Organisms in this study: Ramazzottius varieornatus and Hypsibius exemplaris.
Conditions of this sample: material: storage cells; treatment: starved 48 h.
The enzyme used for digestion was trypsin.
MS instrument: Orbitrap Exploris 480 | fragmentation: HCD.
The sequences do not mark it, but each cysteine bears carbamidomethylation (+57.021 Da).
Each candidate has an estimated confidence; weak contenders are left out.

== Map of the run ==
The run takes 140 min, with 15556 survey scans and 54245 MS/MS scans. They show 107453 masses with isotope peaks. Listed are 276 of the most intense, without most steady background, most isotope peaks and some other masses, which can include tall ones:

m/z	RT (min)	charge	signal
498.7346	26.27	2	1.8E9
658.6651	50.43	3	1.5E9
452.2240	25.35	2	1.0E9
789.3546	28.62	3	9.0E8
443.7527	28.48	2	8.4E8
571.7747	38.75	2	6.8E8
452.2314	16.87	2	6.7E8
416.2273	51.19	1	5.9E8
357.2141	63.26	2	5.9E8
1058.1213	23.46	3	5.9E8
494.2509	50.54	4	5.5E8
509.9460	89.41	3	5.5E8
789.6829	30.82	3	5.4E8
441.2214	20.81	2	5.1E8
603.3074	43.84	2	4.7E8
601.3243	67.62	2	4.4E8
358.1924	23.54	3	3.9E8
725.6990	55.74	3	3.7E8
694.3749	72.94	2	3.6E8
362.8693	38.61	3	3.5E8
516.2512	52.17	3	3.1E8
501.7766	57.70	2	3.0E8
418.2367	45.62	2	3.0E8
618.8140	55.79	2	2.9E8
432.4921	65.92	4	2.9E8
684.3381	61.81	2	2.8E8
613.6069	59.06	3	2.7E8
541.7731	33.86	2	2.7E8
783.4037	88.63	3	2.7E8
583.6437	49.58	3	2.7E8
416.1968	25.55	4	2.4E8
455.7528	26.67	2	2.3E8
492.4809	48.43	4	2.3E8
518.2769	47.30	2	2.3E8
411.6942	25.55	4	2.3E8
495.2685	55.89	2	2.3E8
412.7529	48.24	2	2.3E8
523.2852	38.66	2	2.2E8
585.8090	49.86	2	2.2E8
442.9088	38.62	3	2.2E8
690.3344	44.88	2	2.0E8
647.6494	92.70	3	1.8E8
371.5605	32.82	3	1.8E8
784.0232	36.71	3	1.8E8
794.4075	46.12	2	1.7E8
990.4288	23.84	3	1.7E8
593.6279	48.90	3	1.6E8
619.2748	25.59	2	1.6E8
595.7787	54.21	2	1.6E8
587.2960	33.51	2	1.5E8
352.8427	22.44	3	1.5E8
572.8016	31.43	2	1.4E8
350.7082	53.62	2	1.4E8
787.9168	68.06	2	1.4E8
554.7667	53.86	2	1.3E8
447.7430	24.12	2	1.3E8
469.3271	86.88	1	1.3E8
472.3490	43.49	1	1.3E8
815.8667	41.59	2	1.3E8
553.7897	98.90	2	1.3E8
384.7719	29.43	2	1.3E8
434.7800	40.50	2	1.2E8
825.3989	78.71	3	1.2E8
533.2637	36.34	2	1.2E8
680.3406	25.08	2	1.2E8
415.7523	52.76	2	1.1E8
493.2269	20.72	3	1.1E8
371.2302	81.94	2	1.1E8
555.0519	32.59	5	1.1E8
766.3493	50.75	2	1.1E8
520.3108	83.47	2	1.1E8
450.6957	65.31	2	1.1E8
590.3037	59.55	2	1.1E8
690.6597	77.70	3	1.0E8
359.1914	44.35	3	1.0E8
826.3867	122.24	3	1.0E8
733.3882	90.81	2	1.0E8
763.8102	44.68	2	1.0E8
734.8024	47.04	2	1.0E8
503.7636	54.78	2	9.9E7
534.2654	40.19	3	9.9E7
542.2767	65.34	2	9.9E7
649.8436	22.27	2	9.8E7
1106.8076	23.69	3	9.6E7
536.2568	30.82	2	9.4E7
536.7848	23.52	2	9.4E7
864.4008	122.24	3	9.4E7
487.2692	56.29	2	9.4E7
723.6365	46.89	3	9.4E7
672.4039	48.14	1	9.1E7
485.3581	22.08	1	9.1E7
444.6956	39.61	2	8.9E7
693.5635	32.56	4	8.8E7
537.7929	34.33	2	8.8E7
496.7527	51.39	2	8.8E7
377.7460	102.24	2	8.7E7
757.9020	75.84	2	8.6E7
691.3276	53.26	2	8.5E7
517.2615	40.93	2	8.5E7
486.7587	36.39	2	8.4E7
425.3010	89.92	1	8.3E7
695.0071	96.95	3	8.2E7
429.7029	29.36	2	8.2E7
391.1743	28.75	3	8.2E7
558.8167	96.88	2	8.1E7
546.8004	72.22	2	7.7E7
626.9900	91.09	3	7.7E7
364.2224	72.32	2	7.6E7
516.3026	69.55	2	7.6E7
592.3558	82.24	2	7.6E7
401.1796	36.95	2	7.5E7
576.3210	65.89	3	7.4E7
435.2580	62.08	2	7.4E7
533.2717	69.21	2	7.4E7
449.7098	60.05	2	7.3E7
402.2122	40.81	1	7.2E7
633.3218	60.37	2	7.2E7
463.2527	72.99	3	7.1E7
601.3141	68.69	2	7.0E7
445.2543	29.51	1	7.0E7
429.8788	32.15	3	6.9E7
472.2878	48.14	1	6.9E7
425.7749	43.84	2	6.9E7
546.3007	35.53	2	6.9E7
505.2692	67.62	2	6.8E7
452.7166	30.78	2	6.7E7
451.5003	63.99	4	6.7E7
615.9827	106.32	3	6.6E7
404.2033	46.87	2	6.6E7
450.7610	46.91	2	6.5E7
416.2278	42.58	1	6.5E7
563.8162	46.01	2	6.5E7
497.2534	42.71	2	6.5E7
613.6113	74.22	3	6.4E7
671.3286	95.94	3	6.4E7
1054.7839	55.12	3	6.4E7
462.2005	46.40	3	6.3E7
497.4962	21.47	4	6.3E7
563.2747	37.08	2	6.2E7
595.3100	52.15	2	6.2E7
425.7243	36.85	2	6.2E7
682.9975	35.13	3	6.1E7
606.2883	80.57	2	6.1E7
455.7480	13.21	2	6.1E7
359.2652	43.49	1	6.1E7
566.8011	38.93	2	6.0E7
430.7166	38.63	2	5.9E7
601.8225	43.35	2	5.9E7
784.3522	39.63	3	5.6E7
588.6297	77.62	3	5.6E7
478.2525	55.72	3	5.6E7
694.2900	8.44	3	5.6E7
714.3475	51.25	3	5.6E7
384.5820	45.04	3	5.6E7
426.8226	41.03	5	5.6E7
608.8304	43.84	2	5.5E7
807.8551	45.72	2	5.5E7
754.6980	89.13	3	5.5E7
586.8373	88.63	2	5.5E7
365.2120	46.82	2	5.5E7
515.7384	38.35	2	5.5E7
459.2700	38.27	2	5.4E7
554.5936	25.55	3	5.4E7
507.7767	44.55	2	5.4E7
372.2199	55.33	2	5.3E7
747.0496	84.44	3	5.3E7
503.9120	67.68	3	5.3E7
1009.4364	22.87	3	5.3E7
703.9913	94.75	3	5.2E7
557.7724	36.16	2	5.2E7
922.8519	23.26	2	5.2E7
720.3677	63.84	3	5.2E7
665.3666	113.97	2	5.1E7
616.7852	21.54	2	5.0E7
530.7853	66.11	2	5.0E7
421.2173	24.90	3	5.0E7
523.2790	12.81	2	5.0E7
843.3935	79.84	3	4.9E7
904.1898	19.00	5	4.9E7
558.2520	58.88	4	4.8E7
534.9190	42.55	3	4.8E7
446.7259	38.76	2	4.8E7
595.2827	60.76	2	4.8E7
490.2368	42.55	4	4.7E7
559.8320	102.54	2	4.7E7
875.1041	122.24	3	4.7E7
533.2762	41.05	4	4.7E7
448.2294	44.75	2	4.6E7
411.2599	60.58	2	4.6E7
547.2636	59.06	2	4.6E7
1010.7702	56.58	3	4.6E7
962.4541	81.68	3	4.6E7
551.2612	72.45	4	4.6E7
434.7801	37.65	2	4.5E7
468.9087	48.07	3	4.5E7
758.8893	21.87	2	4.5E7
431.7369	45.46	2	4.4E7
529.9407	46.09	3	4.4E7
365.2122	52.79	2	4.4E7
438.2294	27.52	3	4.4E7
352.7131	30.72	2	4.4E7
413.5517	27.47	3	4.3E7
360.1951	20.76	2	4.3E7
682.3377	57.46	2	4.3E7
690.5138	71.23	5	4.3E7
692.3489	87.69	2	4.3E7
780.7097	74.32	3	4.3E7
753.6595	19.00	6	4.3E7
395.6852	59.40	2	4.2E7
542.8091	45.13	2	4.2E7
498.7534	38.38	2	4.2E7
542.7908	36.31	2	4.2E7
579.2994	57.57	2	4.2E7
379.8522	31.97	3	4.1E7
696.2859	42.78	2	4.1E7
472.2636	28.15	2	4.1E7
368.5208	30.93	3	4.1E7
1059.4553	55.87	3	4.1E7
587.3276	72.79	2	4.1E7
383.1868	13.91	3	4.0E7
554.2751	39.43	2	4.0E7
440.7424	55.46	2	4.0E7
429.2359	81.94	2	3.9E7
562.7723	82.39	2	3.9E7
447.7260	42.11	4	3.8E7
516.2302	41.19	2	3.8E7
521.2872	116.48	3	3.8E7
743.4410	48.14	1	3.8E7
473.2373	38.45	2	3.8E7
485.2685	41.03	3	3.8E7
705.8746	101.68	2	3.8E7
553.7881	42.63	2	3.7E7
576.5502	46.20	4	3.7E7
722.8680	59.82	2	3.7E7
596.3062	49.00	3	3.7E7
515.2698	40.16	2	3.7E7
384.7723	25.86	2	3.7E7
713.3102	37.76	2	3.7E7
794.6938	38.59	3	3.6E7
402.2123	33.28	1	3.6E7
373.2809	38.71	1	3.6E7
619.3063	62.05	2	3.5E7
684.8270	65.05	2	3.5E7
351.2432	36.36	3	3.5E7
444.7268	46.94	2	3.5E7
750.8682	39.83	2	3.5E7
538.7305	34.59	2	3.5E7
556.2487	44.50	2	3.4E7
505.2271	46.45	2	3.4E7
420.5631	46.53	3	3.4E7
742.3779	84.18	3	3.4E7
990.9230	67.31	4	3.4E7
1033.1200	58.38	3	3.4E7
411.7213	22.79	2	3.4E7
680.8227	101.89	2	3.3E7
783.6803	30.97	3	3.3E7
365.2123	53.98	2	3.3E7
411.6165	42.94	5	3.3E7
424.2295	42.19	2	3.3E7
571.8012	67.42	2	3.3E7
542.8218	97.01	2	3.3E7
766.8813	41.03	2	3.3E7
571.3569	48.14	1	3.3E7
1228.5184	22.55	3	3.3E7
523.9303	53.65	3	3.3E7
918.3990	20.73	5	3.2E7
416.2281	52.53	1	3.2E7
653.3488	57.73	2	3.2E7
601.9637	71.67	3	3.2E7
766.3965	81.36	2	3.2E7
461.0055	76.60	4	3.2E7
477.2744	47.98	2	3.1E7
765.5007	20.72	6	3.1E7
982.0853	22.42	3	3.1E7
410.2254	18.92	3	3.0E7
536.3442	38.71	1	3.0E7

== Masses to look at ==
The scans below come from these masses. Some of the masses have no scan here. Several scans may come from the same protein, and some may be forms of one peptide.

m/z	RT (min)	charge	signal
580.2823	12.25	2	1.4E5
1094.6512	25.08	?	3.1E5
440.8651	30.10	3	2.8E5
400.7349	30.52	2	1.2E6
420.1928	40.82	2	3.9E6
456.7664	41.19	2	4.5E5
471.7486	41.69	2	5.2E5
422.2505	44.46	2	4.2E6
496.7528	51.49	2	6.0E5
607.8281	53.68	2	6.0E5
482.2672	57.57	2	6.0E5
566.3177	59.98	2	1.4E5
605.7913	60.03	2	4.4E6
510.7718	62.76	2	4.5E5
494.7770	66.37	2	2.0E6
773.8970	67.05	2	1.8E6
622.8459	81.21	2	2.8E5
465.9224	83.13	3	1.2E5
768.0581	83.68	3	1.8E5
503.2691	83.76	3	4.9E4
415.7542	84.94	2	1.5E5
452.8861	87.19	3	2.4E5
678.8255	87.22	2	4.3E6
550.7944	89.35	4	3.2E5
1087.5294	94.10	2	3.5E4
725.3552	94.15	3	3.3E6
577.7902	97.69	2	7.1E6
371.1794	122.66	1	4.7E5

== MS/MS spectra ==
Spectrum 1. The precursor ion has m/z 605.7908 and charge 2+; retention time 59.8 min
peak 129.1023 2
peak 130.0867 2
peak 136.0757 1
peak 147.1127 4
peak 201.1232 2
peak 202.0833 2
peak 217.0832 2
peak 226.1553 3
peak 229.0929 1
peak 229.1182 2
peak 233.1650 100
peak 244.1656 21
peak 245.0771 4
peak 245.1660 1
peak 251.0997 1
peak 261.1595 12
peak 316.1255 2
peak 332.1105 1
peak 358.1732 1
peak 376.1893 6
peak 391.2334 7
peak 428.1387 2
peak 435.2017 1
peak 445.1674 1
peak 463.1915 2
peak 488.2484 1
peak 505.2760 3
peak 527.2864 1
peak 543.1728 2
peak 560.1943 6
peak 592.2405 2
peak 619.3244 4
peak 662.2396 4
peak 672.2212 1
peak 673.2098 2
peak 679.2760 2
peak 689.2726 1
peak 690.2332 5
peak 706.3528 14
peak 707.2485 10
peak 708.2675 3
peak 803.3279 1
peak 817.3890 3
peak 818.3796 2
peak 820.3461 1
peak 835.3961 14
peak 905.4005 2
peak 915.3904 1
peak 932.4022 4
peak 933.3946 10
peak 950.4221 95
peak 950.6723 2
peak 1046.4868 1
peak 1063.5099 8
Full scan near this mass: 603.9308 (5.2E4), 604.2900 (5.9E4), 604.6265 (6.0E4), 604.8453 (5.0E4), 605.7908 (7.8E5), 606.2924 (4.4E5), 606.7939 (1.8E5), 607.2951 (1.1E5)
Suggested sequence: FIDESNNFPK, 0.99
Peaks accounted for:
147.1127,y(1)
244.1656,y(2)
391.2334,y(3)
505.2760,y(4)
619.3244,y(5)
706.3528,y(6)
835.3961,y(7)
950.4221,y(8)
1063.5099,y(9)
261.1595,b(2)
376.1893,b(3)
820.3461,b(7)
129.1023,y(1)-H2O
130.0867,y(1)-NH3
226.1553,y(2)-H2O
488.2484,y(4)-NH3
817.3890,y(7)-H2O
932.4022,y(8)-H2O
933.3946,y(8)-NH3
1046.4868,y(9)-NH3
358.1732,b(3)-H2O
689.2726,b(6)-NH3
803.3279,b(7)-NH3
233.1650,a(2)
201.1232,internal-ID-CO
202.0833,internal-SN
217.0832,internal-ES
229.0929,internal-NN
229.1182,internal-ID
245.0771,internal-DE
316.1255,internal-SNN
332.1105,internal-DES
445.1674,internal-ESNN
463.1915,internal-SNNF

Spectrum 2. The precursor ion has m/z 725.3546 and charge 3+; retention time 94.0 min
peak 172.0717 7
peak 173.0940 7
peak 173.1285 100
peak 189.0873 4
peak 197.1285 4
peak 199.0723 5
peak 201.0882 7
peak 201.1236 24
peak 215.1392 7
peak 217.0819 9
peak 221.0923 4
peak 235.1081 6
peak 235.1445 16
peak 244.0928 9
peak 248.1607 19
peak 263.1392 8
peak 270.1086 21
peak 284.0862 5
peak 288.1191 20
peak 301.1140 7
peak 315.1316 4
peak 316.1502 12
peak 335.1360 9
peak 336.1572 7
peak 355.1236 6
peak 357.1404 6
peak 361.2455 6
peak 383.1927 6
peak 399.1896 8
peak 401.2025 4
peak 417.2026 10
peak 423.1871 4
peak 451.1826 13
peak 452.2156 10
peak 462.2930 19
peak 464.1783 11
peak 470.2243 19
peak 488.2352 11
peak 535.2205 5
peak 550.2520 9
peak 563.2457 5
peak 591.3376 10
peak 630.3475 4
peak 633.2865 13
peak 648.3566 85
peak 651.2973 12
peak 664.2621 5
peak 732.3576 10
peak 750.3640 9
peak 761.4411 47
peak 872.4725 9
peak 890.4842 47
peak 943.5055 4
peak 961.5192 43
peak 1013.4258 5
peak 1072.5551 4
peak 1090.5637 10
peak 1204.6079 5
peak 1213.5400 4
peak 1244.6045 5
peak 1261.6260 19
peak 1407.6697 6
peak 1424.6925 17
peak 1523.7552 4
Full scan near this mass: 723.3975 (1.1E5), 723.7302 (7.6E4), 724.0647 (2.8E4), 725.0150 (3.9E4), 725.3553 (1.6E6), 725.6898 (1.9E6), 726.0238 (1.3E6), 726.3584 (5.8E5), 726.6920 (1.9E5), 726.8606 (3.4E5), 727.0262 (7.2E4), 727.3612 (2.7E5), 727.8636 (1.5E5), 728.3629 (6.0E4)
Suggested sequence: SIDTAYVYGNEAEIGETLTK, 0.99
Peaks accounted for:
248.1607,y(2)
361.2455,y(3)
462.2930,y(4)
591.3376,y(5)
648.3566,y(6)
761.4411,y(7)
890.4842,y(8)
961.5192,y(9)
1090.5637,y(10)
1204.6079,y(11)
1261.6260,y(12)
1424.6925,y(13)
1523.7552,y(14)
201.1236,b(2)
316.1502,b(3)
417.2026,b(4)
488.2352,b(5)
651.2973,b(6)
750.3640,b(7)
1213.5400,b(11)
630.3475,y(6)-H2O
872.4725,y(8)-H2O
943.5055,y(9)-H2O
1072.5551,y(10)-H2O
1244.6045,y(12)-NH3
1407.6697,y(13)-NH3
399.1896,b(4)-H2O
470.2243,b(5)-H2O
633.2865,b(6)-H2O
732.3576,b(7)-H2O
173.1285,a(2)
172.0717,internal-GN
173.0940,internal-TA
189.0873,internal-DT-CO
197.1285,internal-TL-H2O
199.0723,internal-DT-H2O
201.0882,internal-EA
215.1392,internal-TL
217.0819,internal-DT
221.0923,internal-YG
235.1081,internal-AY
235.1445,internal-YV-CO
244.0928,internal-NE
263.1392,internal-YV
270.1086,internal-DTA-H2O
288.1191,internal-DTA
301.1140,internal-GNE
315.1316,internal-NEA
335.1360,internal-YGN
336.1572,internal-TAY
401.2025,internal-IDTA
451.1826,internal-DTAY
464.1783,internal-YGNE

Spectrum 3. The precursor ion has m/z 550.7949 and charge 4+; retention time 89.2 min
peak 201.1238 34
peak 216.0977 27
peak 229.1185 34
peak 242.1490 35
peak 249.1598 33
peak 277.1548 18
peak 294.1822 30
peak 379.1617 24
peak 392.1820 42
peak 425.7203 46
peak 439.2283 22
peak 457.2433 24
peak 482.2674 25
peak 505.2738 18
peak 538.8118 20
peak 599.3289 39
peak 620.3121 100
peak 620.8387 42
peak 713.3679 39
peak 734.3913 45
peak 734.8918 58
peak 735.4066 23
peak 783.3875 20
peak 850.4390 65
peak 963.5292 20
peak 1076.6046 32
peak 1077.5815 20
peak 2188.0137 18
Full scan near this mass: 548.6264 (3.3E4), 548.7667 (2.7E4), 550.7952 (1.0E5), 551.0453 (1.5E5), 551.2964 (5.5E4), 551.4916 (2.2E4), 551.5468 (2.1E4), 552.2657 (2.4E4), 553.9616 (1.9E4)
Suggested sequence: LQTNYIDLYLIHNPAHFK, 0.99
Peaks accounted for:
294.1822,y(2)
599.3289,y(5)
713.3679,y(6)
850.4390,y(7)
425.7203,y(7)(2+)
963.5292,y(8)
482.2674,y(8)(2+)
1076.6046,y(9)
538.8118,y(9)(2+)
734.3913,y(12)(2+)
242.1490,b(2)
457.2433,b(4)
620.3121,b(5)
277.1548,y(2)-NH3
439.2283,b(4)-H2O
735.4066,b(12)-H2O(2+)
201.1238,internal-ID-CO
216.0977,internal-TN
229.1185,internal-ID
379.1617,internal-TNY
392.1820,internal-YID
734.8918,y(12)(2+) M+1

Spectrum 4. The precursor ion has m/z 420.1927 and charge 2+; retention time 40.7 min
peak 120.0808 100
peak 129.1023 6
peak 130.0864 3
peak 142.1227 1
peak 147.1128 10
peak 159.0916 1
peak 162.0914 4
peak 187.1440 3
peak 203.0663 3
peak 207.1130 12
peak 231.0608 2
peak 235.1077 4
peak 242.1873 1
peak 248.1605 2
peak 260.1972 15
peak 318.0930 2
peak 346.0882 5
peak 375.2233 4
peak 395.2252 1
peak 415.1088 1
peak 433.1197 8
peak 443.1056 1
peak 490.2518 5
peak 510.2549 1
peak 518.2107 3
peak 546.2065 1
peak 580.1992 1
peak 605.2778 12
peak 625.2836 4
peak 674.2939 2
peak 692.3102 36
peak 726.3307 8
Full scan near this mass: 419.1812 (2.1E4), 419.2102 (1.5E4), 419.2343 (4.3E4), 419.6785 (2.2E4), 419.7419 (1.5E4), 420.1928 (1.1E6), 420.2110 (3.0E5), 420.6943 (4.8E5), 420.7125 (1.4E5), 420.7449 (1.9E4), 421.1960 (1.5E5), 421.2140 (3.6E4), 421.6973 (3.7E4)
Suggested sequence: FSDDDLK, 0.99
Peaks accounted for:
147.1128,y(1)
260.1972,y(2)
375.2233,y(3)
490.2518,y(4)
605.2778,y(5)
692.3102,y(6)
235.1077,b(2)
129.1023,y(1)-H2O
130.0864,y(1)-NH3
242.1873,y(2)-H2O
674.2939,y(6)-H2O
207.1130,a(2)
203.0663,internal-SD
231.0608,internal-DD
318.0930,internal-SDD
346.0882,internal-DDD
433.1197,internal-SDDD
120.0808,Imm-F

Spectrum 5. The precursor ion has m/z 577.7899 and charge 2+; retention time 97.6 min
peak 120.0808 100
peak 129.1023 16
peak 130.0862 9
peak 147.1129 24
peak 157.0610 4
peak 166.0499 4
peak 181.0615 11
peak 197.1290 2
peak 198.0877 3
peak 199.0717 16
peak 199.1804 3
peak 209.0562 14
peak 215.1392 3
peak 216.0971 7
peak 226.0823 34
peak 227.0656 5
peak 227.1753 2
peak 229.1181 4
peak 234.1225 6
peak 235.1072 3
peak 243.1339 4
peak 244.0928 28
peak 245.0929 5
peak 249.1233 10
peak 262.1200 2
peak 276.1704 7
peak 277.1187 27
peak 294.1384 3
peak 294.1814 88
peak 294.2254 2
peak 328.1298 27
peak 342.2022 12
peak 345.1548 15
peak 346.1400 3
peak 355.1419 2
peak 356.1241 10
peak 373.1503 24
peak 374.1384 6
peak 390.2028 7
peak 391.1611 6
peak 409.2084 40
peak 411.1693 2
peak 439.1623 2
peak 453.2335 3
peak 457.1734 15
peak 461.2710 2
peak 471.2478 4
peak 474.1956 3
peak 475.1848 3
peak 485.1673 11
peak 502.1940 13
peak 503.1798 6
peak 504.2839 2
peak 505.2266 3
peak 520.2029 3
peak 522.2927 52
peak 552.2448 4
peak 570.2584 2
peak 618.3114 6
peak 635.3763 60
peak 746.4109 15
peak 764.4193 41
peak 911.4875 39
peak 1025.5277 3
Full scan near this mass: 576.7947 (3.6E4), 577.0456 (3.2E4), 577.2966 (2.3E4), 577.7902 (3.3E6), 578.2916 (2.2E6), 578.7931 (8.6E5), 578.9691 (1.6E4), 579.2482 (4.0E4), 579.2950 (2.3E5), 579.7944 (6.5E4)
Suggested sequence: ENFEILDFK, 0.99
Peaks accounted for:
147.1129,y(1)
294.1814,y(2)
409.2084,y(3)
522.2927,y(4)
635.3763,y(5)
764.4193,y(6)
911.4875,y(7)
1025.5277,y(8)
244.0928,b(2)
391.1611,b(3)
520.2029,b(4)
129.1023,y(1)-H2O
130.0862,y(1)-NH3
276.1704,y(2)-H2O
504.2839,y(4)-H2O
746.4109,y(6)-H2O
226.0823,b(2)-H2O
227.0656,b(2)-NH3
373.1503,b(3)-H2O
374.1384,b(3)-NH3
502.1940,b(4)-H2O
503.1798,b(4)-NH3
216.0971,a(2)
199.1804,internal-IL-CO
215.1392,internal-EI-CO
227.1753,internal-IL
229.1181,internal-LD
234.1225,internal-NF-CO
243.1339,internal-EI
249.1233,internal-FE-CO
262.1200,internal-NF
277.1187,internal-FE
342.2022,internal-ILD
390.2028,internal-FEI
471.2478,internal-EILD
120.0808,Imm-F

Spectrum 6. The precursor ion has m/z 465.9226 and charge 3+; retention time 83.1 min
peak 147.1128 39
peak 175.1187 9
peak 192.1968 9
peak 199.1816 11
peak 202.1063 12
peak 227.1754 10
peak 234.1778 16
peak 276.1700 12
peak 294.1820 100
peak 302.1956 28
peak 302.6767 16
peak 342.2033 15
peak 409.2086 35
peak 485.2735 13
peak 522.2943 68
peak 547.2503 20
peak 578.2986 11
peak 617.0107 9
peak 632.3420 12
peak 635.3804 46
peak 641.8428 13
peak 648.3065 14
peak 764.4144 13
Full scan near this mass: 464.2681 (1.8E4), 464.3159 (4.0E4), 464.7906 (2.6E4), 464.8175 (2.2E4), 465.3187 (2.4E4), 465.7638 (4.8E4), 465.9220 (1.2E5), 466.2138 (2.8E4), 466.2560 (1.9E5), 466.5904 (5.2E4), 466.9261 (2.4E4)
Relative to scan 5, the neutral mass is about 241.18 Da heavier. Recurring here: that scan's y(1), y(2), y(3), y(4), y(5) and y(6). Shifted by that mass: that scan's b(2) to 485.2735 (b(4) here), b(3) to 632.3420 (b(5) here).
Suggested sequence: IKENFEILDFK, 0.99
Peaks accounted for:
147.1128,y(1)
294.1820,y(2)
409.2086,y(3)
522.2943,y(4)
635.3804,y(5)
764.4144,y(6)
641.8428,y(10)(2+)
485.2735,b(4)
632.3420,b(5)
276.1700,y(2)-H2O
199.1816,internal-IL-CO
227.1754,internal-IL
342.2033,internal-ILD

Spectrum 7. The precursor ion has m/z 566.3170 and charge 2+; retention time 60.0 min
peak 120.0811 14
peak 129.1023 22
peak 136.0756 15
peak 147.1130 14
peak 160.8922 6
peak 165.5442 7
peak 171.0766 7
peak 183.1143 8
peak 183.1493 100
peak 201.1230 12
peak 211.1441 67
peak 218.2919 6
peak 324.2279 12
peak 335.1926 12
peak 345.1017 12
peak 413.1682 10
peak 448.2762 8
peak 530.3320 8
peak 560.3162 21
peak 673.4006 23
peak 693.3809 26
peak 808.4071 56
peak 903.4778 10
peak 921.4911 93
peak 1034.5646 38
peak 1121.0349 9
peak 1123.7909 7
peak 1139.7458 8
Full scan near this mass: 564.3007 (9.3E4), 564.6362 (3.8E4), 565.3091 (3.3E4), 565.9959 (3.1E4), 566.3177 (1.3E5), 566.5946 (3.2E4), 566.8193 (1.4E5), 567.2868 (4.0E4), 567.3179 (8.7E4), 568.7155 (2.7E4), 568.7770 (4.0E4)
Suggested sequence: PLLDSGTLSTK, 0.99
Peaks accounted for:
147.1130,y(1)
335.1926,y(3)
448.2762,y(4)
693.3809,y(7)
808.4071,y(8)
921.4911,y(9)
1034.5646,y(10)
211.1441,b(2)
324.2279,b(3)
129.1023,y(1)-H2O
903.4778,y(9)-H2O
183.1493,a(2)
183.1143,internal-LS-H2O
201.1230,internal-LS

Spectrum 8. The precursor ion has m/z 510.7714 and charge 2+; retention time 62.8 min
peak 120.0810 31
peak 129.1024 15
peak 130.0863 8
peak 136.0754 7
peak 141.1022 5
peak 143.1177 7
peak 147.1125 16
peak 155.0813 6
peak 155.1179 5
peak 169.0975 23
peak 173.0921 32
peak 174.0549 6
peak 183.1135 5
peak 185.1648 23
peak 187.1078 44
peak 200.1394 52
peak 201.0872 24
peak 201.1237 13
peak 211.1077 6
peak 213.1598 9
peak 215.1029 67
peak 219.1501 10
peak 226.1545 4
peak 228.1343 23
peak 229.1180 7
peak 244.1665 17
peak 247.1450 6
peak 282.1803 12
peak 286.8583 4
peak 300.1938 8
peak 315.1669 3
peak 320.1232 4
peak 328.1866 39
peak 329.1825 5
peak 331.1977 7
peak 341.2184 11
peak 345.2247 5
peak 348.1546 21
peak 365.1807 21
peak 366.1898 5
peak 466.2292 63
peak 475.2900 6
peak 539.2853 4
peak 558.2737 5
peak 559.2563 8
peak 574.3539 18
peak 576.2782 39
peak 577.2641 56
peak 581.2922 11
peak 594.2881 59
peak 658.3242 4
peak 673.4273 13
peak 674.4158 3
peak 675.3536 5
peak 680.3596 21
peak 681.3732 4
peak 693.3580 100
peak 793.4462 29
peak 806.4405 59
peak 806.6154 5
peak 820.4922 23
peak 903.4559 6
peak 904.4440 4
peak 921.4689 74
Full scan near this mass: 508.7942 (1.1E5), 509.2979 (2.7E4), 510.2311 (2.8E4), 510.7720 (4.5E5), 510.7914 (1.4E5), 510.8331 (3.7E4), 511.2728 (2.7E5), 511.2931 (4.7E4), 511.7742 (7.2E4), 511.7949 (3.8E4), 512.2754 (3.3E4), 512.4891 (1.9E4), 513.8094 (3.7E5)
Suggested sequence: VDIVQTW[Dioxidation]K, 0.90
Peaks accounted for:
147.1125,y(1)
365.1807,y(2)
466.2292,y(3)
594.2881,y(4)
693.3580,y(5)
806.4405,y(6)
921.4689,y(7)
215.1029,b(2)
328.1866,b(3)
129.1024,y(1)-H2O
130.0863,y(1)-NH3
348.1546,y(2)-NH3
576.2782,y(4)-H2O
577.2641,y(4)-NH3
903.4559,y(7)-H2O
904.4440,y(7)-NH3
187.1078,a(2)
300.1938,a(3)
185.1648,internal-IV-CO
200.1394,internal-VQ-CO
201.1237,internal-DI-CO
213.1598,internal-IV
228.1343,internal-VQ
229.1180,internal-DI
320.1232,internal-TW[Dioxidation]
329.1825,internal-VQT
341.2184,internal-IVQ

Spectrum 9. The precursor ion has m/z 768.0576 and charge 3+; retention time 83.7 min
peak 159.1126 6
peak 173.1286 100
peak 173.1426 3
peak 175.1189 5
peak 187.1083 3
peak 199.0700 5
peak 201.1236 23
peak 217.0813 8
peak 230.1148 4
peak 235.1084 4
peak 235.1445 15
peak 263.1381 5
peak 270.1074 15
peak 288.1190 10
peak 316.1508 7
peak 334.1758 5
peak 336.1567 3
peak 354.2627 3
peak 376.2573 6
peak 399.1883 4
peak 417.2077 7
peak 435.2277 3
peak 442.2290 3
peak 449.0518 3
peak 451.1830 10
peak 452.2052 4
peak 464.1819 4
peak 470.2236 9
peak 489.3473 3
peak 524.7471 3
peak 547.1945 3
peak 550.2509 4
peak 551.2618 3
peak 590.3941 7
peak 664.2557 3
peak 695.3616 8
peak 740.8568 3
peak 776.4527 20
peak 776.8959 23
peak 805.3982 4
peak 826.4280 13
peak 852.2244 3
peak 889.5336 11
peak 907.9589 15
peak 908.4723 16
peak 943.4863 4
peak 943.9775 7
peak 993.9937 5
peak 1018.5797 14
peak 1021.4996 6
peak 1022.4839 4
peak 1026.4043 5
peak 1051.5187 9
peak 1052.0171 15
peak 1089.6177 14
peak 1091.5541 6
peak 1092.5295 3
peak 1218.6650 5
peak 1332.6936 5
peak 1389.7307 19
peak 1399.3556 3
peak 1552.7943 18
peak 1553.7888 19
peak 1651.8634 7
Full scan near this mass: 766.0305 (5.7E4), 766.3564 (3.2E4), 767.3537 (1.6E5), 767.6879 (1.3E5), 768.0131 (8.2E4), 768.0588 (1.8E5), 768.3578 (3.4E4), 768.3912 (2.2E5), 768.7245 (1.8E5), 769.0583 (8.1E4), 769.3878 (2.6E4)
Relative to scan 2, this peptide measures about 128.11 Da heavier. Shared peaks include that scan's b(2) and b(3). Moved by the same mass: that scan's y(3) to 489.3473 (y(4) here), y(4) to 590.3941 (y(5) here), y(6) to 776.4527 (y(7) here), y(7) to 889.5336 (y(8) here), y(8) to 1018.5797 (y(9) here).
Suggested sequence: SIDTAYVYGNEAEIGETLTKK, 0.90
Peaks accounted for:
376.2573,y(3)
489.3473,y(4)
590.3941,y(5)
776.4527,y(7)
889.5336,y(8)
1018.5797,y(9)
1089.6177,y(10)
1218.6650,y(11)
1332.6936,y(12)
1389.7307,y(13)
695.3616,y(13)(2+)
1552.7943,y(14)
776.8959,y(14)(2+)
1651.8634,y(15)
826.4280,y(15)(2+)
907.9589,y(16)(2+)
943.4863,y(17)(2+)
993.9937,y(18)(2+)
1051.5187,y(19)(2+)
201.1236,b(2)
316.1508,b(3)
399.1883,b(4)-H2O
470.2236,b(5)-H2O
173.1286,a(2)
199.0700,internal-DT-H2O
217.0813,internal-DT
235.1084,internal-AY
235.1445,internal-YV-CO
263.1381,internal-YV
270.1074,internal-DTA-H2O
288.1190,internal-DTA
334.1758,internal-AYV
336.1567,internal-TAY
435.2277,internal-TAYV
451.1830,internal-DTAY
464.1819,internal-YGNE
1052.0171,y(19)(2+) M+1
1553.7888,y(14) M+1

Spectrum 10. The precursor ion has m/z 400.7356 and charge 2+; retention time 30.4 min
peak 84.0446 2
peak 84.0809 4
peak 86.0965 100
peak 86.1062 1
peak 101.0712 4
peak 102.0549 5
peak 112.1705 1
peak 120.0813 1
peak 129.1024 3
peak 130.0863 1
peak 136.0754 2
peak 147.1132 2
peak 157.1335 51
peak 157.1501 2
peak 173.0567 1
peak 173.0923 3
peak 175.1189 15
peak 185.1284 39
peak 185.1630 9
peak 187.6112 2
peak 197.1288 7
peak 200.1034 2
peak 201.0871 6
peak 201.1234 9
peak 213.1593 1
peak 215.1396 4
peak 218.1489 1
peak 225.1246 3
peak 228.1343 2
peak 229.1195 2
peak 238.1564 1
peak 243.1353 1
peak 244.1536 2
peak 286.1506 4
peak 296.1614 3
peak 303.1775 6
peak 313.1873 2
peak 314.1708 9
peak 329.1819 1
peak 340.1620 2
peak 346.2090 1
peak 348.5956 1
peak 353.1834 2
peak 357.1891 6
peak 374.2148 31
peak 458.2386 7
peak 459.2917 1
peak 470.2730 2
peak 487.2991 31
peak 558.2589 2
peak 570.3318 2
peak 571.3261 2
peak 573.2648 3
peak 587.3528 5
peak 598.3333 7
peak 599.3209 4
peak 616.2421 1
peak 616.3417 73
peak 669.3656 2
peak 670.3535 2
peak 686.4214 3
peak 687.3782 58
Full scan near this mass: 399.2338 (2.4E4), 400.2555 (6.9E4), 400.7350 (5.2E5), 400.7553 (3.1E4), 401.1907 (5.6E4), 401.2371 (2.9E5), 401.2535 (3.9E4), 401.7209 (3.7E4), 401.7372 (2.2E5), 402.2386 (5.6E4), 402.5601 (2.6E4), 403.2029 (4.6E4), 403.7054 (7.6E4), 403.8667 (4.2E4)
Suggested sequence: LAEIAQR, 0.98
Peaks accounted for:
175.1189,y(1)
303.1775,y(2)
374.2148,y(3)
487.2991,y(4)
244.1536,y(4)(2+)
616.3417,y(5)
687.3782,y(6)
185.1284,b(2)
314.1708,b(3)
286.1506,y(2)-NH3
357.1891,y(3)-NH3
470.2730,y(4)-NH3
598.3333,y(5)-H2O
599.3209,y(5)-NH3
669.3656,y(6)-H2O
670.3535,y(6)-NH3
296.1614,b(3)-H2O
157.1335,a(2)
173.0923,internal-AE-CO
200.1034,internal-AQ
201.0871,internal-AE
215.1396,internal-EI-CO
225.1246,internal-EI-H2O
243.1353,internal-EI
313.1873,internal-IAQ
84.0446,Imm-E-H2O
86.0965,Imm-L/I
101.0712,Imm-Q
102.0549,Imm-E

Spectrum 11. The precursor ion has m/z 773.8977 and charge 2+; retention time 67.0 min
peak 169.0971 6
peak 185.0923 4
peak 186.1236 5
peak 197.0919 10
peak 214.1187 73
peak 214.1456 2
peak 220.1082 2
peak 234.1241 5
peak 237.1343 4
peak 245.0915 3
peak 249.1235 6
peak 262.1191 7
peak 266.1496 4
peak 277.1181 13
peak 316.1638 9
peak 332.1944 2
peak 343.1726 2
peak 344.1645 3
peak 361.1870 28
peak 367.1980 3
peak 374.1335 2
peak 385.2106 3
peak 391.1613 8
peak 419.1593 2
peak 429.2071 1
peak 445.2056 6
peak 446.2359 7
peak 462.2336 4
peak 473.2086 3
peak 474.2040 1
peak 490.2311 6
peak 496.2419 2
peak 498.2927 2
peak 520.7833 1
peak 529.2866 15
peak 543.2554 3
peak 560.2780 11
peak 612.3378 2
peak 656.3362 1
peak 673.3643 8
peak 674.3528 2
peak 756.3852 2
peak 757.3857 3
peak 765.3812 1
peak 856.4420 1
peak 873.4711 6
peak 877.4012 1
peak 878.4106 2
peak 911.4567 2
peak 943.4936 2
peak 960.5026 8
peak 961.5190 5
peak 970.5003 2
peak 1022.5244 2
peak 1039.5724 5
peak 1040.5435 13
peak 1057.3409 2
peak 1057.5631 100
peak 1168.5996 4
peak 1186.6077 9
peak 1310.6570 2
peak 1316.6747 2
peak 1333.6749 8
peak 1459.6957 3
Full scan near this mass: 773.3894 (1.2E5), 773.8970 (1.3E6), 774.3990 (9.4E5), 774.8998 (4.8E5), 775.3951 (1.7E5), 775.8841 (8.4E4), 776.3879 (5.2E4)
Suggested sequence: VNFEPSVTLNNGQK, 0.99
Peaks accounted for:
332.1944,y(3)
446.2359,y(4)
560.2780,y(5)
673.3643,y(6)
873.4711,y(8)
960.5026,y(9)
1057.5631,y(10)
529.2866,y(10)(2+)
1186.6077,y(11)
1333.6749,y(12)
214.1187,b(2)
361.1870,b(3)
490.2311,b(4)
429.2071,y(4)-NH3
543.2554,y(5)-NH3
656.3362,y(6)-NH3
757.3857,y(7)-NH3
943.4936,y(9)-NH3
1040.5435,y(10)-NH3
1168.5996,y(11)-H2O
197.0919,b(2)-NH3
343.1726,b(3)-H2O
344.1645,b(3)-NH3
473.2086,b(4)-NH3
186.1236,a(2)
462.2336,a(4)
765.3812,p-NH3(2+)
185.0923,internal-PS
234.1241,internal-NF-CO
249.1235,internal-FE-CO
262.1191,internal-NF
277.1181,internal-FE
385.2106,internal-PSVT
391.1613,internal-NFE
498.2927,internal-PSVTL
612.3378,internal-PSVTLN

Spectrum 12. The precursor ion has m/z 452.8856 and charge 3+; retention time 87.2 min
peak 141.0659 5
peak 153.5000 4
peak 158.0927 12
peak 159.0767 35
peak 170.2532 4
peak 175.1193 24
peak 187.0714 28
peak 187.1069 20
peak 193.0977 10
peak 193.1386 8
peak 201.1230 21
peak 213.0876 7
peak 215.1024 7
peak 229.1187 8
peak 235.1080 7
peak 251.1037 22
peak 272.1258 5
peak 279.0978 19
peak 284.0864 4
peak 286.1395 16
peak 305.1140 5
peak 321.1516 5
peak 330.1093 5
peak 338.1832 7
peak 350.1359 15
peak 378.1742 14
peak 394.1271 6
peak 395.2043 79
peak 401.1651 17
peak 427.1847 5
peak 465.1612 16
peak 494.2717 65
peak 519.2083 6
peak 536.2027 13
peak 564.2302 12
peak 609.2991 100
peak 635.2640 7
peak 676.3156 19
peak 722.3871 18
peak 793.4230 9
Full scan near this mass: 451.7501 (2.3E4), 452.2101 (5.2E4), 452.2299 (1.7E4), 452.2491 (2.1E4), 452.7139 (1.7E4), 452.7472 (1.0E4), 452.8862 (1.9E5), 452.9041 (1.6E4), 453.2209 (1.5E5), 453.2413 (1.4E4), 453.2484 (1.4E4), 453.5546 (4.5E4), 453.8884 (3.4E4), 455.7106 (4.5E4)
Suggested sequence: DAVDYAIDVGYR, 0.99
Peaks accounted for:
175.1193,y(1)
338.1832,y(2)
395.2043,y(3)
494.2717,y(4)
609.2991,y(5)
722.3871,y(6)
793.4230,y(7)
187.0714,b(2)
286.1395,b(3)
401.1651,b(4)
564.2302,b(5)
635.2640,b(6)
158.0927,y(1)-NH3
321.1516,y(2)-NH3
378.1742,y(3)-NH3
159.0767,a(2)
187.1069,internal-VD-CO
201.1230,internal-ID-CO
215.1024,internal-VD
229.1187,internal-ID
235.1080,internal-YA
251.1037,internal-DY-CO
272.1258,internal-DVG
279.0978,internal-DY
350.1359,internal-DYA

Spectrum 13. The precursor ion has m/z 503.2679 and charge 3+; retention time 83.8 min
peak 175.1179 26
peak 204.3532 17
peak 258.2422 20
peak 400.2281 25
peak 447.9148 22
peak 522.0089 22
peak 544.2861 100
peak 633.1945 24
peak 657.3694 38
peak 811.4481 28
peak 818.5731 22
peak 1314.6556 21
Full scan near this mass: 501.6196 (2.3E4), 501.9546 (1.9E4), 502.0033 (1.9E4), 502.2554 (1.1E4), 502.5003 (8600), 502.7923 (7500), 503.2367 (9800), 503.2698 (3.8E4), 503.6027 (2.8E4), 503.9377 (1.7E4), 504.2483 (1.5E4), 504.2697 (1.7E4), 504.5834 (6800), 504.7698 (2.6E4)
Suggested sequence: ITFTAYGPLGSPQR, 0.90
Peaks accounted for:
175.1179,y(1)
400.2281,y(3)
544.2861,y(5)
657.3694,y(6)
811.4481,y(8)

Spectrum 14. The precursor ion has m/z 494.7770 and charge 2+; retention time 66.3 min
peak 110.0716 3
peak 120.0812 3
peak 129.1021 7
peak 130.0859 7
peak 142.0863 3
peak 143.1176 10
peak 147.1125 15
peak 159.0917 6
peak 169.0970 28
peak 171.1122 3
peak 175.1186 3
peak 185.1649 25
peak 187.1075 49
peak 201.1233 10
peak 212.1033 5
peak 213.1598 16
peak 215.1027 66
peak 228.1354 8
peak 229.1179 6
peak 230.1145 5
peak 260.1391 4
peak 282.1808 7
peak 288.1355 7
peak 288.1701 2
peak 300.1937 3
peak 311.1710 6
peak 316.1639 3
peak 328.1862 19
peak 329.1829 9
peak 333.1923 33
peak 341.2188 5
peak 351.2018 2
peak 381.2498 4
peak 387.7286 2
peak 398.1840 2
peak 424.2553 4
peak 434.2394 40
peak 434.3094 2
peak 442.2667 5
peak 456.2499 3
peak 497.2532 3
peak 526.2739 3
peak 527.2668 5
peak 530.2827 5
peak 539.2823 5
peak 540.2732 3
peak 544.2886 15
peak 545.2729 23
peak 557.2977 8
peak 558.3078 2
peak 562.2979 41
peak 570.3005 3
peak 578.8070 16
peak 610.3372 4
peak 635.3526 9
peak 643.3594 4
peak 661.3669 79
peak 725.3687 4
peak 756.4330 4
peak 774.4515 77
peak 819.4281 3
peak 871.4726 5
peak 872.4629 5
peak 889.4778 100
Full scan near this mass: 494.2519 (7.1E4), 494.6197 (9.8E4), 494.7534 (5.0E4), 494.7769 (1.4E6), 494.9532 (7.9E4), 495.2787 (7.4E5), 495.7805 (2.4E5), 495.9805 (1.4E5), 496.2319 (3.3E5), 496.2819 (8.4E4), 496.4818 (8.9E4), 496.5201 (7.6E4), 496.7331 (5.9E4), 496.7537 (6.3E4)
Relative to scan 8, this peptide measures about 31.99 Da lighter. The peaks in common include scan 8's b(2), b(3) and y(1). Shifted by that mass: that scan's y(2) to 333.1923, y(3) to 434.2394, y(4) to 562.2979, y(5) to 661.3669, y(6) to 774.4515.
Suggested sequence: VDIVQTWK, 0.99
Peaks accounted for:
147.1125,y(1)
333.1923,y(2)
434.2394,y(3)
562.2979,y(4)
661.3669,y(5)
774.4515,y(6)
387.7286,y(6)(2+)
889.4778,y(7)
215.1027,b(2)
328.1862,b(3)
129.1021,y(1)-H2O
130.0859,y(1)-NH3
316.1639,y(2)-NH3
544.2886,y(4)-H2O
545.2729,y(4)-NH3
643.3594,y(5)-H2O
756.4330,y(6)-H2O
871.4726,y(7)-H2O
187.1075,a(2)
300.1937,a(3)
185.1649,internal-IV-CO
201.1233,internal-DI-CO
212.1033,internal-QT-H2O
213.1598,internal-IV
228.1354,internal-VQ
229.1179,internal-DI
230.1145,internal-QT
260.1391,internal-TW-CO
288.1355,internal-TW
311.1710,internal-VQT-H2O
329.1829,internal-VQT
341.2188,internal-IVQ
442.2667,internal-IVQT
159.0917,Imm-W

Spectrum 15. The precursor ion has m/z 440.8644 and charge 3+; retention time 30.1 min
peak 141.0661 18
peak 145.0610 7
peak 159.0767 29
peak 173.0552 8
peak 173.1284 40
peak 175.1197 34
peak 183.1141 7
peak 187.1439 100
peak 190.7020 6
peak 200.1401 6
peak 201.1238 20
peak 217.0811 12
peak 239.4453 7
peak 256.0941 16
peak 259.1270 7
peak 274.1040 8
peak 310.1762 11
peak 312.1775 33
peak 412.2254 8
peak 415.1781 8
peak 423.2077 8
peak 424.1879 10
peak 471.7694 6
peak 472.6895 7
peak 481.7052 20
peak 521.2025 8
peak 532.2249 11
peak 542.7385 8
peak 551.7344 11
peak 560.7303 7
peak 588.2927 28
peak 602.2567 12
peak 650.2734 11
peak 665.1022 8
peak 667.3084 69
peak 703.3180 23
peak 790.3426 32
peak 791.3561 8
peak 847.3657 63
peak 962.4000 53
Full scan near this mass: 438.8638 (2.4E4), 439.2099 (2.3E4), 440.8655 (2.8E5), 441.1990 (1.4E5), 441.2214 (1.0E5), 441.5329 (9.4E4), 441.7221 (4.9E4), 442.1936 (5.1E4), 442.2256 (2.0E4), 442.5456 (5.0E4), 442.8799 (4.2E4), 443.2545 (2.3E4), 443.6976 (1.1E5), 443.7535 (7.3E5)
Suggested sequence: VTGTDGSDFEHR, 0.99
Peaks accounted for:
175.1197,y(1)
312.1775,y(2)
588.2927,y(4)
703.3180,y(5)
790.3426,y(6)
847.3657,y(7)
424.1879,y(7)(2+)
962.4000,y(8)
481.7052,y(8)(2+)
532.2249,y(9)(2+)
560.7303,y(10)(2+)
201.1238,b(2)
423.2077,y(3)-H2O
415.1781,y(7)-H2O(2+)
472.6895,y(8)-H2O(2+)
551.7344,y(10)-H2O(2+)
602.2567,y(11)-H2O(2+)
183.1141,b(2)-H2O
173.1284,a(2)
141.0661,internal-TG-H2O
145.0610,internal-GS
159.0767,internal-TG
173.0552,internal-DG
217.0811,internal-TD
256.0941,internal-GTD-H2O
274.1040,internal-GTD

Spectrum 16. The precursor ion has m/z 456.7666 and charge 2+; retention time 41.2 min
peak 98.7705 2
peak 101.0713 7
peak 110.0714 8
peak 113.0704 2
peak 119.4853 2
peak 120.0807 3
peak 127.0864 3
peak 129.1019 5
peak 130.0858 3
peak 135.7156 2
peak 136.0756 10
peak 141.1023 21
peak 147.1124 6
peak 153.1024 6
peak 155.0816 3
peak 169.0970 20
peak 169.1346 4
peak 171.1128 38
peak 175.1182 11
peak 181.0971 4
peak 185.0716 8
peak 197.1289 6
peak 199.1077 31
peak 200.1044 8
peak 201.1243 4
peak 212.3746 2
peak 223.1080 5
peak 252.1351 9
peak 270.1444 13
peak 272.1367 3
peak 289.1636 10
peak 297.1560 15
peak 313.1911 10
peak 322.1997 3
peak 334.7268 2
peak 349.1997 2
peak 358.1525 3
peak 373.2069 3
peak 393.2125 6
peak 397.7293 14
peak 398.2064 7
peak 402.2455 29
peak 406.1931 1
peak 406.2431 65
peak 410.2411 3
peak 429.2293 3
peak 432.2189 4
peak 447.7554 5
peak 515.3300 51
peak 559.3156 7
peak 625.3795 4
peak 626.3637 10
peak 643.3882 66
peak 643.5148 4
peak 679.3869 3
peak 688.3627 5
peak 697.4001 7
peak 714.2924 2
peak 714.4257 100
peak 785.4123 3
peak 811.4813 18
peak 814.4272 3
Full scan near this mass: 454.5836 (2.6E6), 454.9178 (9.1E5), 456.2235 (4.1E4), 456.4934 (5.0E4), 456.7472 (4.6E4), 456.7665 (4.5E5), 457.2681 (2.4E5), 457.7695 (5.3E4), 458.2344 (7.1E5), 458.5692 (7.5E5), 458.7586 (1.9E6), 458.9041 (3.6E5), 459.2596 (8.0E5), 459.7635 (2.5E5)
Suggested sequence: TPAQILNR, 0.99
Peaks accounted for:
175.1182,y(1)
289.1636,y(2)
402.2455,y(3)
515.3300,y(4)
643.3882,y(5)
322.1997,y(5)(2+)
714.4257,y(6)
811.4813,y(7)
406.2431,y(7)(2+)
199.1077,b(2)
270.1444,b(3)
398.2064,b(4)
272.1367,y(2)-NH3
626.3637,y(5)-NH3
697.4001,y(6)-NH3
349.1997,y(6)-NH3(2+)
397.7293,y(7)-NH3(2+)
181.0971,b(2)-H2O
252.1351,b(3)-H2O
171.1128,a(2)
141.1023,internal-PA-CO
169.0970,internal-PA
200.1044,internal-AQ
297.1560,internal-PAQ
410.2411,internal-PAQI
101.0713,Imm-Q

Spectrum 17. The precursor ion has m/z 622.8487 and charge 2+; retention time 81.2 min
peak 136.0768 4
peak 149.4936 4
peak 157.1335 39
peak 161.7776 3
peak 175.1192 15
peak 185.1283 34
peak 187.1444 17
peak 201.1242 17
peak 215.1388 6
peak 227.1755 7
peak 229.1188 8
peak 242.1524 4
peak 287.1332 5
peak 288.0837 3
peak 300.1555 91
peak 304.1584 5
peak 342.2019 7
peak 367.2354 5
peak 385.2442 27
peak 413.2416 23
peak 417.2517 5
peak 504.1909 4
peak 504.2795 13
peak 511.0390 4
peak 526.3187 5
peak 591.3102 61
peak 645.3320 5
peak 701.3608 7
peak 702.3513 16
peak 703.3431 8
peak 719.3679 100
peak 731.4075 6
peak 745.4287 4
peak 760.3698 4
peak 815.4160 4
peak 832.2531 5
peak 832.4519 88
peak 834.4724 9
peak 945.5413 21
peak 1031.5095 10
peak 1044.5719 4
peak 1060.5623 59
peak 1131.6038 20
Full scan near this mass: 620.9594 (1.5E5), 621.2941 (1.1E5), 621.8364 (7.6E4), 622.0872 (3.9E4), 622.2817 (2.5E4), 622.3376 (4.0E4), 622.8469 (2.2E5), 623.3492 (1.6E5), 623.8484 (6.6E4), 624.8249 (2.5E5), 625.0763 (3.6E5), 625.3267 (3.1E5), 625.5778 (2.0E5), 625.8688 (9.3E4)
Suggested sequence: LADLLQSSLER, 0.99
Peaks accounted for:
175.1192,y(1)
304.1584,y(2)
417.2517,y(3)
504.2795,y(4)
591.3102,y(5)
719.3679,y(6)
832.4519,y(7)
945.5413,y(8)
1060.5623,y(9)
1131.6038,y(10)
185.1283,b(2)
300.1555,b(3)
413.2416,b(4)
526.3187,b(5)
287.1332,y(2)-NH3
701.3608,y(6)-H2O
702.3513,y(6)-NH3
815.4160,y(7)-NH3
157.1335,a(2)
385.2442,a(4)
201.1242,internal-SL
227.1755,internal-LL
229.1188,internal-DL
242.1524,internal-LQ
342.2019,internal-DLL

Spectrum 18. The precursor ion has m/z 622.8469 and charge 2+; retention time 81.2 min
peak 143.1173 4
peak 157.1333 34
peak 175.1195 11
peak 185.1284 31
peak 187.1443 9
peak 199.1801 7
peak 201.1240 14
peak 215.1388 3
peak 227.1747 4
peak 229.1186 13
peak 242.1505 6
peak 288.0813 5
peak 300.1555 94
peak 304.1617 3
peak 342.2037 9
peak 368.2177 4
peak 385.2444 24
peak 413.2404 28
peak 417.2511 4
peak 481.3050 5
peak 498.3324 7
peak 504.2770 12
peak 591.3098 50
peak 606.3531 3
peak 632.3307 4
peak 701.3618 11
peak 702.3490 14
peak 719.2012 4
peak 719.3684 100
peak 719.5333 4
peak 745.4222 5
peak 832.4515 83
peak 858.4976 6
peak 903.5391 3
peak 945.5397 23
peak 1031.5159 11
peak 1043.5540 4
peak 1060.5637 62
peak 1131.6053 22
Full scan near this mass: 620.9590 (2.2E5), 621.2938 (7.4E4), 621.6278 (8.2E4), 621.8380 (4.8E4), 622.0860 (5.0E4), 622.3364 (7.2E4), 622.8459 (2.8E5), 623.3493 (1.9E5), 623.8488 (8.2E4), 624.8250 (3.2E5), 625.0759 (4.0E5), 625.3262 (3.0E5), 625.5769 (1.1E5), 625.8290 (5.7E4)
Same precursor as scan 17 and at about the same time. Recurring here: scan 17's y(2), y(4), y(5), y(6), y(7), y(8), y(9) and y(10).
Suggested sequence: LADLLQSSLER, 0.99
Peaks accounted for:
175.1195,y(1)
304.1617,y(2)
504.2770,y(4)
591.3098,y(5)
719.3684,y(6)
832.4515,y(7)
945.5397,y(8)
1060.5637,y(9)
1131.6053,y(10)
185.1284,b(2)
300.1555,b(3)
413.2404,b(4)
701.3618,y(6)-H2O
702.3490,y(6)-NH3
157.1333,a(2)
385.2444,a(4)
199.1801,internal-LL-CO
201.1240,internal-SL
227.1747,internal-LL
229.1186,internal-DL
242.1505,internal-LQ
342.2037,internal-DLL

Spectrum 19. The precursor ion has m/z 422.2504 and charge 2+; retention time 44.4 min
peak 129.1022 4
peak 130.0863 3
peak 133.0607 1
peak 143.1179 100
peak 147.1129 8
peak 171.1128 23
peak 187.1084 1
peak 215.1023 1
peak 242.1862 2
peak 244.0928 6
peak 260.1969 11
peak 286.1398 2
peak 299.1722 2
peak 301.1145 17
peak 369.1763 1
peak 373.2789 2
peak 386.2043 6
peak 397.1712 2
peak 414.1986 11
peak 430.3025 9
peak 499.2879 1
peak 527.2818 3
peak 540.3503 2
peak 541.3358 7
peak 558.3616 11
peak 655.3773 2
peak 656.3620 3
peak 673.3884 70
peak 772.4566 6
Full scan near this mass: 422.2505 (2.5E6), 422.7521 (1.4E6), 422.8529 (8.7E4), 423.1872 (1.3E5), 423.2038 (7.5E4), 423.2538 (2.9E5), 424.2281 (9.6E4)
Suggested sequence: AVDQGLLK, 0.99
Peaks accounted for:
147.1129,y(1)
260.1969,y(2)
373.2789,y(3)
430.3025,y(4)
558.3616,y(5)
673.3884,y(6)
772.4566,y(7)
171.1128,b(2)
286.1398,b(3)
414.1986,b(4)
129.1022,y(1)-H2O
130.0863,y(1)-NH3
242.1862,y(2)-H2O
541.3358,y(5)-NH3
655.3773,y(6)-H2O
656.3620,y(6)-NH3
397.1712,b(4)-NH3
143.1179,a(2)
386.2043,a(4)
187.1084,internal-VD-CO
215.1023,internal-VD
244.0928,internal-DQ
299.1722,internal-QGL
301.1145,internal-DQG

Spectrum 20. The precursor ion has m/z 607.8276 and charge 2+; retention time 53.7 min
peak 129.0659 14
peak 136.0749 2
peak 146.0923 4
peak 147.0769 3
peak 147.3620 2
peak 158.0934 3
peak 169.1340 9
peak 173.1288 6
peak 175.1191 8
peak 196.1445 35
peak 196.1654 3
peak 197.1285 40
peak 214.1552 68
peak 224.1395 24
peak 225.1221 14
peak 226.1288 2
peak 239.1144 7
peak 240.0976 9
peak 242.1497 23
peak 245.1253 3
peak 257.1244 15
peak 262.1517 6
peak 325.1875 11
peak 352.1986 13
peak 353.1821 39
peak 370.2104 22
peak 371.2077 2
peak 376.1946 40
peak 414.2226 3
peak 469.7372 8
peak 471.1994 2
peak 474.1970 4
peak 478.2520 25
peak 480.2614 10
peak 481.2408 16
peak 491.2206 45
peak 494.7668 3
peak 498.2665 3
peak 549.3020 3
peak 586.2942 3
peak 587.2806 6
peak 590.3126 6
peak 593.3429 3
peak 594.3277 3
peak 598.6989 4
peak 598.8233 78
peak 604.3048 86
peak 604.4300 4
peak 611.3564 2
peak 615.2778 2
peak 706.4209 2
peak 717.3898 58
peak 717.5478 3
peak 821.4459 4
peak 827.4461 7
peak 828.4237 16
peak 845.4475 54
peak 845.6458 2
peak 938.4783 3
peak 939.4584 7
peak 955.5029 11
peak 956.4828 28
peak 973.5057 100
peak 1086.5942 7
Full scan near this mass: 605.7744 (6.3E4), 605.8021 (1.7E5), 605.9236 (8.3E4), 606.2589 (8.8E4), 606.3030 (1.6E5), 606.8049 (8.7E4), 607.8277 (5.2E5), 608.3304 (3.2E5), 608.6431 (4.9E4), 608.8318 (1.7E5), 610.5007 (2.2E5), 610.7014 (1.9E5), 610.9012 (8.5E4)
Suggested sequence: QIQQILDNSR, 0.99
Peaks accounted for:
175.1191,y(1)
262.1517,y(2)
376.1946,y(3)
491.2206,y(4)
604.3048,y(5)
717.3898,y(6)
845.4475,y(7)
973.5057,y(8)
1086.5942,y(9)
242.1497,b(2)
370.2104,b(3)
498.2665,b(4)
611.3564,b(5)
158.0934,y(1)-NH3
245.1253,y(2)-NH3
474.1970,y(4)-NH3
586.2942,y(5)-H2O
587.2806,y(5)-NH3
828.4237,y(7)-NH3
414.2226,y(7)-H2O(2+)
955.5029,y(8)-H2O
956.4828,y(8)-NH3
478.2520,y(8)-H2O(2+)
224.1395,b(2)-H2O
225.1221,b(2)-NH3
352.1986,b(3)-H2O
353.1821,b(3)-NH3
480.2614,b(4)-H2O
481.2408,b(4)-NH3
593.3429,b(5)-H2O
594.3277,b(5)-NH3
706.4209,b(6)-H2O
821.4459,b(7)-H2O
214.1552,a(2)
598.8233,p-H2O(2+)
257.1244,internal-QQ

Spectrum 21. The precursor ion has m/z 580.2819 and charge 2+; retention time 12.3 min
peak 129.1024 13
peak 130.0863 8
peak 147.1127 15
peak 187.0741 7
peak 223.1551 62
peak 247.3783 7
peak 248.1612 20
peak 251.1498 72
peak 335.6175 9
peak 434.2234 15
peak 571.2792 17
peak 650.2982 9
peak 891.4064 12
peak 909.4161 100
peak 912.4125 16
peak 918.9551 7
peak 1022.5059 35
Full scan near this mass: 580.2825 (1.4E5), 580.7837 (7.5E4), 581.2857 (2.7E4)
Suggested sequence: HLSTASEGETK, 0.99
Peaks accounted for:
147.1127,y(1)
248.1612,y(2)
434.2234,y(4)
650.2982,y(6)
909.4161,y(9)
1022.5059,y(10)
251.1498,b(2)
912.4125,b(9)
129.1024,y(1)-H2O
130.0863,y(1)-NH3
891.4064,y(9)-H2O
223.1551,a(2)
571.2792,p-H2O(2+)

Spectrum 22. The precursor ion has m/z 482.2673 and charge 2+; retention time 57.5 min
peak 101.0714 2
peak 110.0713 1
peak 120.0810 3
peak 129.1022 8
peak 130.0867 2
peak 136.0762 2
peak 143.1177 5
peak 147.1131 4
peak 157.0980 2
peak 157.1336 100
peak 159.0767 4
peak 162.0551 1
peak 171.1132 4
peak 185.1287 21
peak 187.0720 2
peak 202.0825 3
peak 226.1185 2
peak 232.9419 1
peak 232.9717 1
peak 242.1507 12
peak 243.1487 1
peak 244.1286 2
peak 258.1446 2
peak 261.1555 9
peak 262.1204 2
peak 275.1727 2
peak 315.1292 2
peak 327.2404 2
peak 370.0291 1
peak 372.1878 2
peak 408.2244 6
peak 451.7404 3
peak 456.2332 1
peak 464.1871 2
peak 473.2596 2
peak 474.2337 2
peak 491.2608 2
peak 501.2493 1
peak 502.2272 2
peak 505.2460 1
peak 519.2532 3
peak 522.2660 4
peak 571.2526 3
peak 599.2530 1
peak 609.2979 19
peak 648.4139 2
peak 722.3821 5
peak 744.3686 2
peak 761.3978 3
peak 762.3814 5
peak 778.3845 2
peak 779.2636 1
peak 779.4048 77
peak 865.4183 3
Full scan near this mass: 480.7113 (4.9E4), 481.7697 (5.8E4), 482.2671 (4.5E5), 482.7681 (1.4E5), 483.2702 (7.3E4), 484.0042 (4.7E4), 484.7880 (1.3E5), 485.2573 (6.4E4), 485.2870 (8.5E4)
Suggested sequence: AIGLSNFNK, 0.99
Peaks accounted for:
147.1131,y(1)
261.1555,y(2)
408.2244,y(3)
522.2660,y(4)
609.2979,y(5)
722.3821,y(6)
779.4048,y(7)
185.1287,b(2)
242.1507,b(3)
129.1022,y(1)-H2O
130.0867,y(1)-NH3
244.1286,y(2)-NH3
505.2460,y(4)-NH3
761.3978,y(7)-H2O
762.3814,y(7)-NH3
157.1336,a(2)
473.2596,p-H2O(2+)
143.1177,internal-IG-CO
171.1132,internal-IG
202.0825,internal-SN
258.1446,internal-GLS
262.1204,internal-NF
372.1878,internal-GLSN
120.0810,Imm-F

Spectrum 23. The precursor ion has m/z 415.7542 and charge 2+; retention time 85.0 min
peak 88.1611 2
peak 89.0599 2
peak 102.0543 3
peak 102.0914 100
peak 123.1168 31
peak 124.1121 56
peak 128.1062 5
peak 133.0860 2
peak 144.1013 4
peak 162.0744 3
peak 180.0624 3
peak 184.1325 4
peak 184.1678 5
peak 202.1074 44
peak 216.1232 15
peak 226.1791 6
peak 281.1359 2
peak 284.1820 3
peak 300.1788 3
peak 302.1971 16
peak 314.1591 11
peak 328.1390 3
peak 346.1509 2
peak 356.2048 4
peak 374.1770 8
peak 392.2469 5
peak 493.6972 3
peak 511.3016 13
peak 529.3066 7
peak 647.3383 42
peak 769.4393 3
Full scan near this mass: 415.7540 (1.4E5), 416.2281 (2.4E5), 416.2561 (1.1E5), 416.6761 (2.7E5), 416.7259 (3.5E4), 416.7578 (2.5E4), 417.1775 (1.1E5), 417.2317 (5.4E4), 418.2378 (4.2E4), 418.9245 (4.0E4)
Suggested sequence: unidentified

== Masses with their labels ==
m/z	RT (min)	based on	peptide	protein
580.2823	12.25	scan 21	HLSTASEGETK	E1 ubiquitin-activating enzyme (A0A1D1VR35)
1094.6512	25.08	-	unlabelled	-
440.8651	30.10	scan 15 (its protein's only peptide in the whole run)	VTGTDGSDFEHR	Jagunal (A0A1D1UHJ8) (rests on one peptide)
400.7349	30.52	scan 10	LAEIAQR	NADP-dependent oxidoreductase domain-containing protein (A0A1D1VDL3)
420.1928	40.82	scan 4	FSDDDLK	NADP-dependent oxidoreductase domain-containing protein (A0A1D1VDL3)
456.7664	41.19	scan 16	TPAQILNR	NADP-dependent oxidoreductase domain-containing protein (A0A1D1VDL3)
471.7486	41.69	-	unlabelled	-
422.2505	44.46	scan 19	AVDQGLLK	NADP-dependent oxidoreductase domain-containing protein (A0A1D1VDL3)
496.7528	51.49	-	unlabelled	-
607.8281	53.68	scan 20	QIQQILDNSR	NADP-dependent oxidoreductase domain-containing protein (A0A1D1VDL3)
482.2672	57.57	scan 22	AIGLSNFNK	NADP-dependent oxidoreductase domain-containing protein (A0A1D1VDL3)
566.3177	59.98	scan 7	PLLDSGTLSTK	E1 ubiquitin-activating enzyme (A0A1D1VR35)
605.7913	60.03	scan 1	FIDESNNFPK	NADP-dependent oxidoreductase domain-containing protein (A0A1D1VDL3)
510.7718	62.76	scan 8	VDIVQTW[Dioxidation]K	NADP-dependent oxidoreductase domain-containing protein (A0A1D1VDL3)
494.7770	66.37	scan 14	VDIVQTWK	NADP-dependent oxidoreductase domain-containing protein (A0A1D1VDL3)
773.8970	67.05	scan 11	VNFEPSVTLNNGQK	NADP-dependent oxidoreductase domain-containing protein (A0A1D1VDL3)
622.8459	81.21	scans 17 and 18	LADLLQSSLER	E1 ubiquitin-activating enzyme (A0A1D1VR35)
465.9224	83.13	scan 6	IKENFEILDFK	NADP-dependent oxidoreductase domain-containing protein (A0A1D1VDL3)
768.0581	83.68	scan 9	SIDTAYVYGNEAEIGETLTKK	NADP-dependent oxidoreductase domain-containing protein (A0A1D1VDL3)
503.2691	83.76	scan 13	ITFTAYGPLGSPQR	NADP-dependent oxidoreductase domain-containing protein (A0A1D1VDL3)
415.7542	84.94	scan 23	unlabelled	-
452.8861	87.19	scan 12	DAVDYAIDVGYR	NADP-dependent oxidoreductase domain-containing protein (A0A1D1VDL3)
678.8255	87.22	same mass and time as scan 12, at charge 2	DAVDYAIDVGYR	NADP-dependent oxidoreductase domain-containing protein (A0A1D1VDL3)
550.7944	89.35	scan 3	LQTNYIDLYLIHNPAHFK	NADP-dependent oxidoreductase domain-containing protein (A0A1D1VDL3)
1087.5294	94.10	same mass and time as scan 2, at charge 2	SIDTAYVYGNEAEIGETLTK	NADP-dependent oxidoreductase domain-containing protein (A0A1D1VDL3)
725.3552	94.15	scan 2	SIDTAYVYGNEAEIGETLTK	NADP-dependent oxidoreductase domain-containing protein (A0A1D1VDL3)
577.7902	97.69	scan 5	ENFEILDFK	NADP-dependent oxidoreductase domain-containing protein (A0A1D1VDL3)
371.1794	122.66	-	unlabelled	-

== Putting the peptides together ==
- Scans 1, 2, 3, 4, 5, 6, 8, 9, 10, 11, 12, 13, 14, 16, 19, 20 and 22: 16 peptides of NADP-dependent oxidoreductase domain-containing protein (RvY_08327-1, A0A1D1VDL3). These scans cover residues 2-15, 33-65, 103-130, 141-148, 153-169, 171-180, 208-221, 237-243, 247-254 and 273-290 of its 319 residues.
- Scans 7, 17, 18 and 21: 3 peptides of E1 ubiquitin-activating enzyme (RvY_12784-1, A0A1D1VR35). These scans cover residues 18-28, 581-591 and 825-835 of its 1072 residues.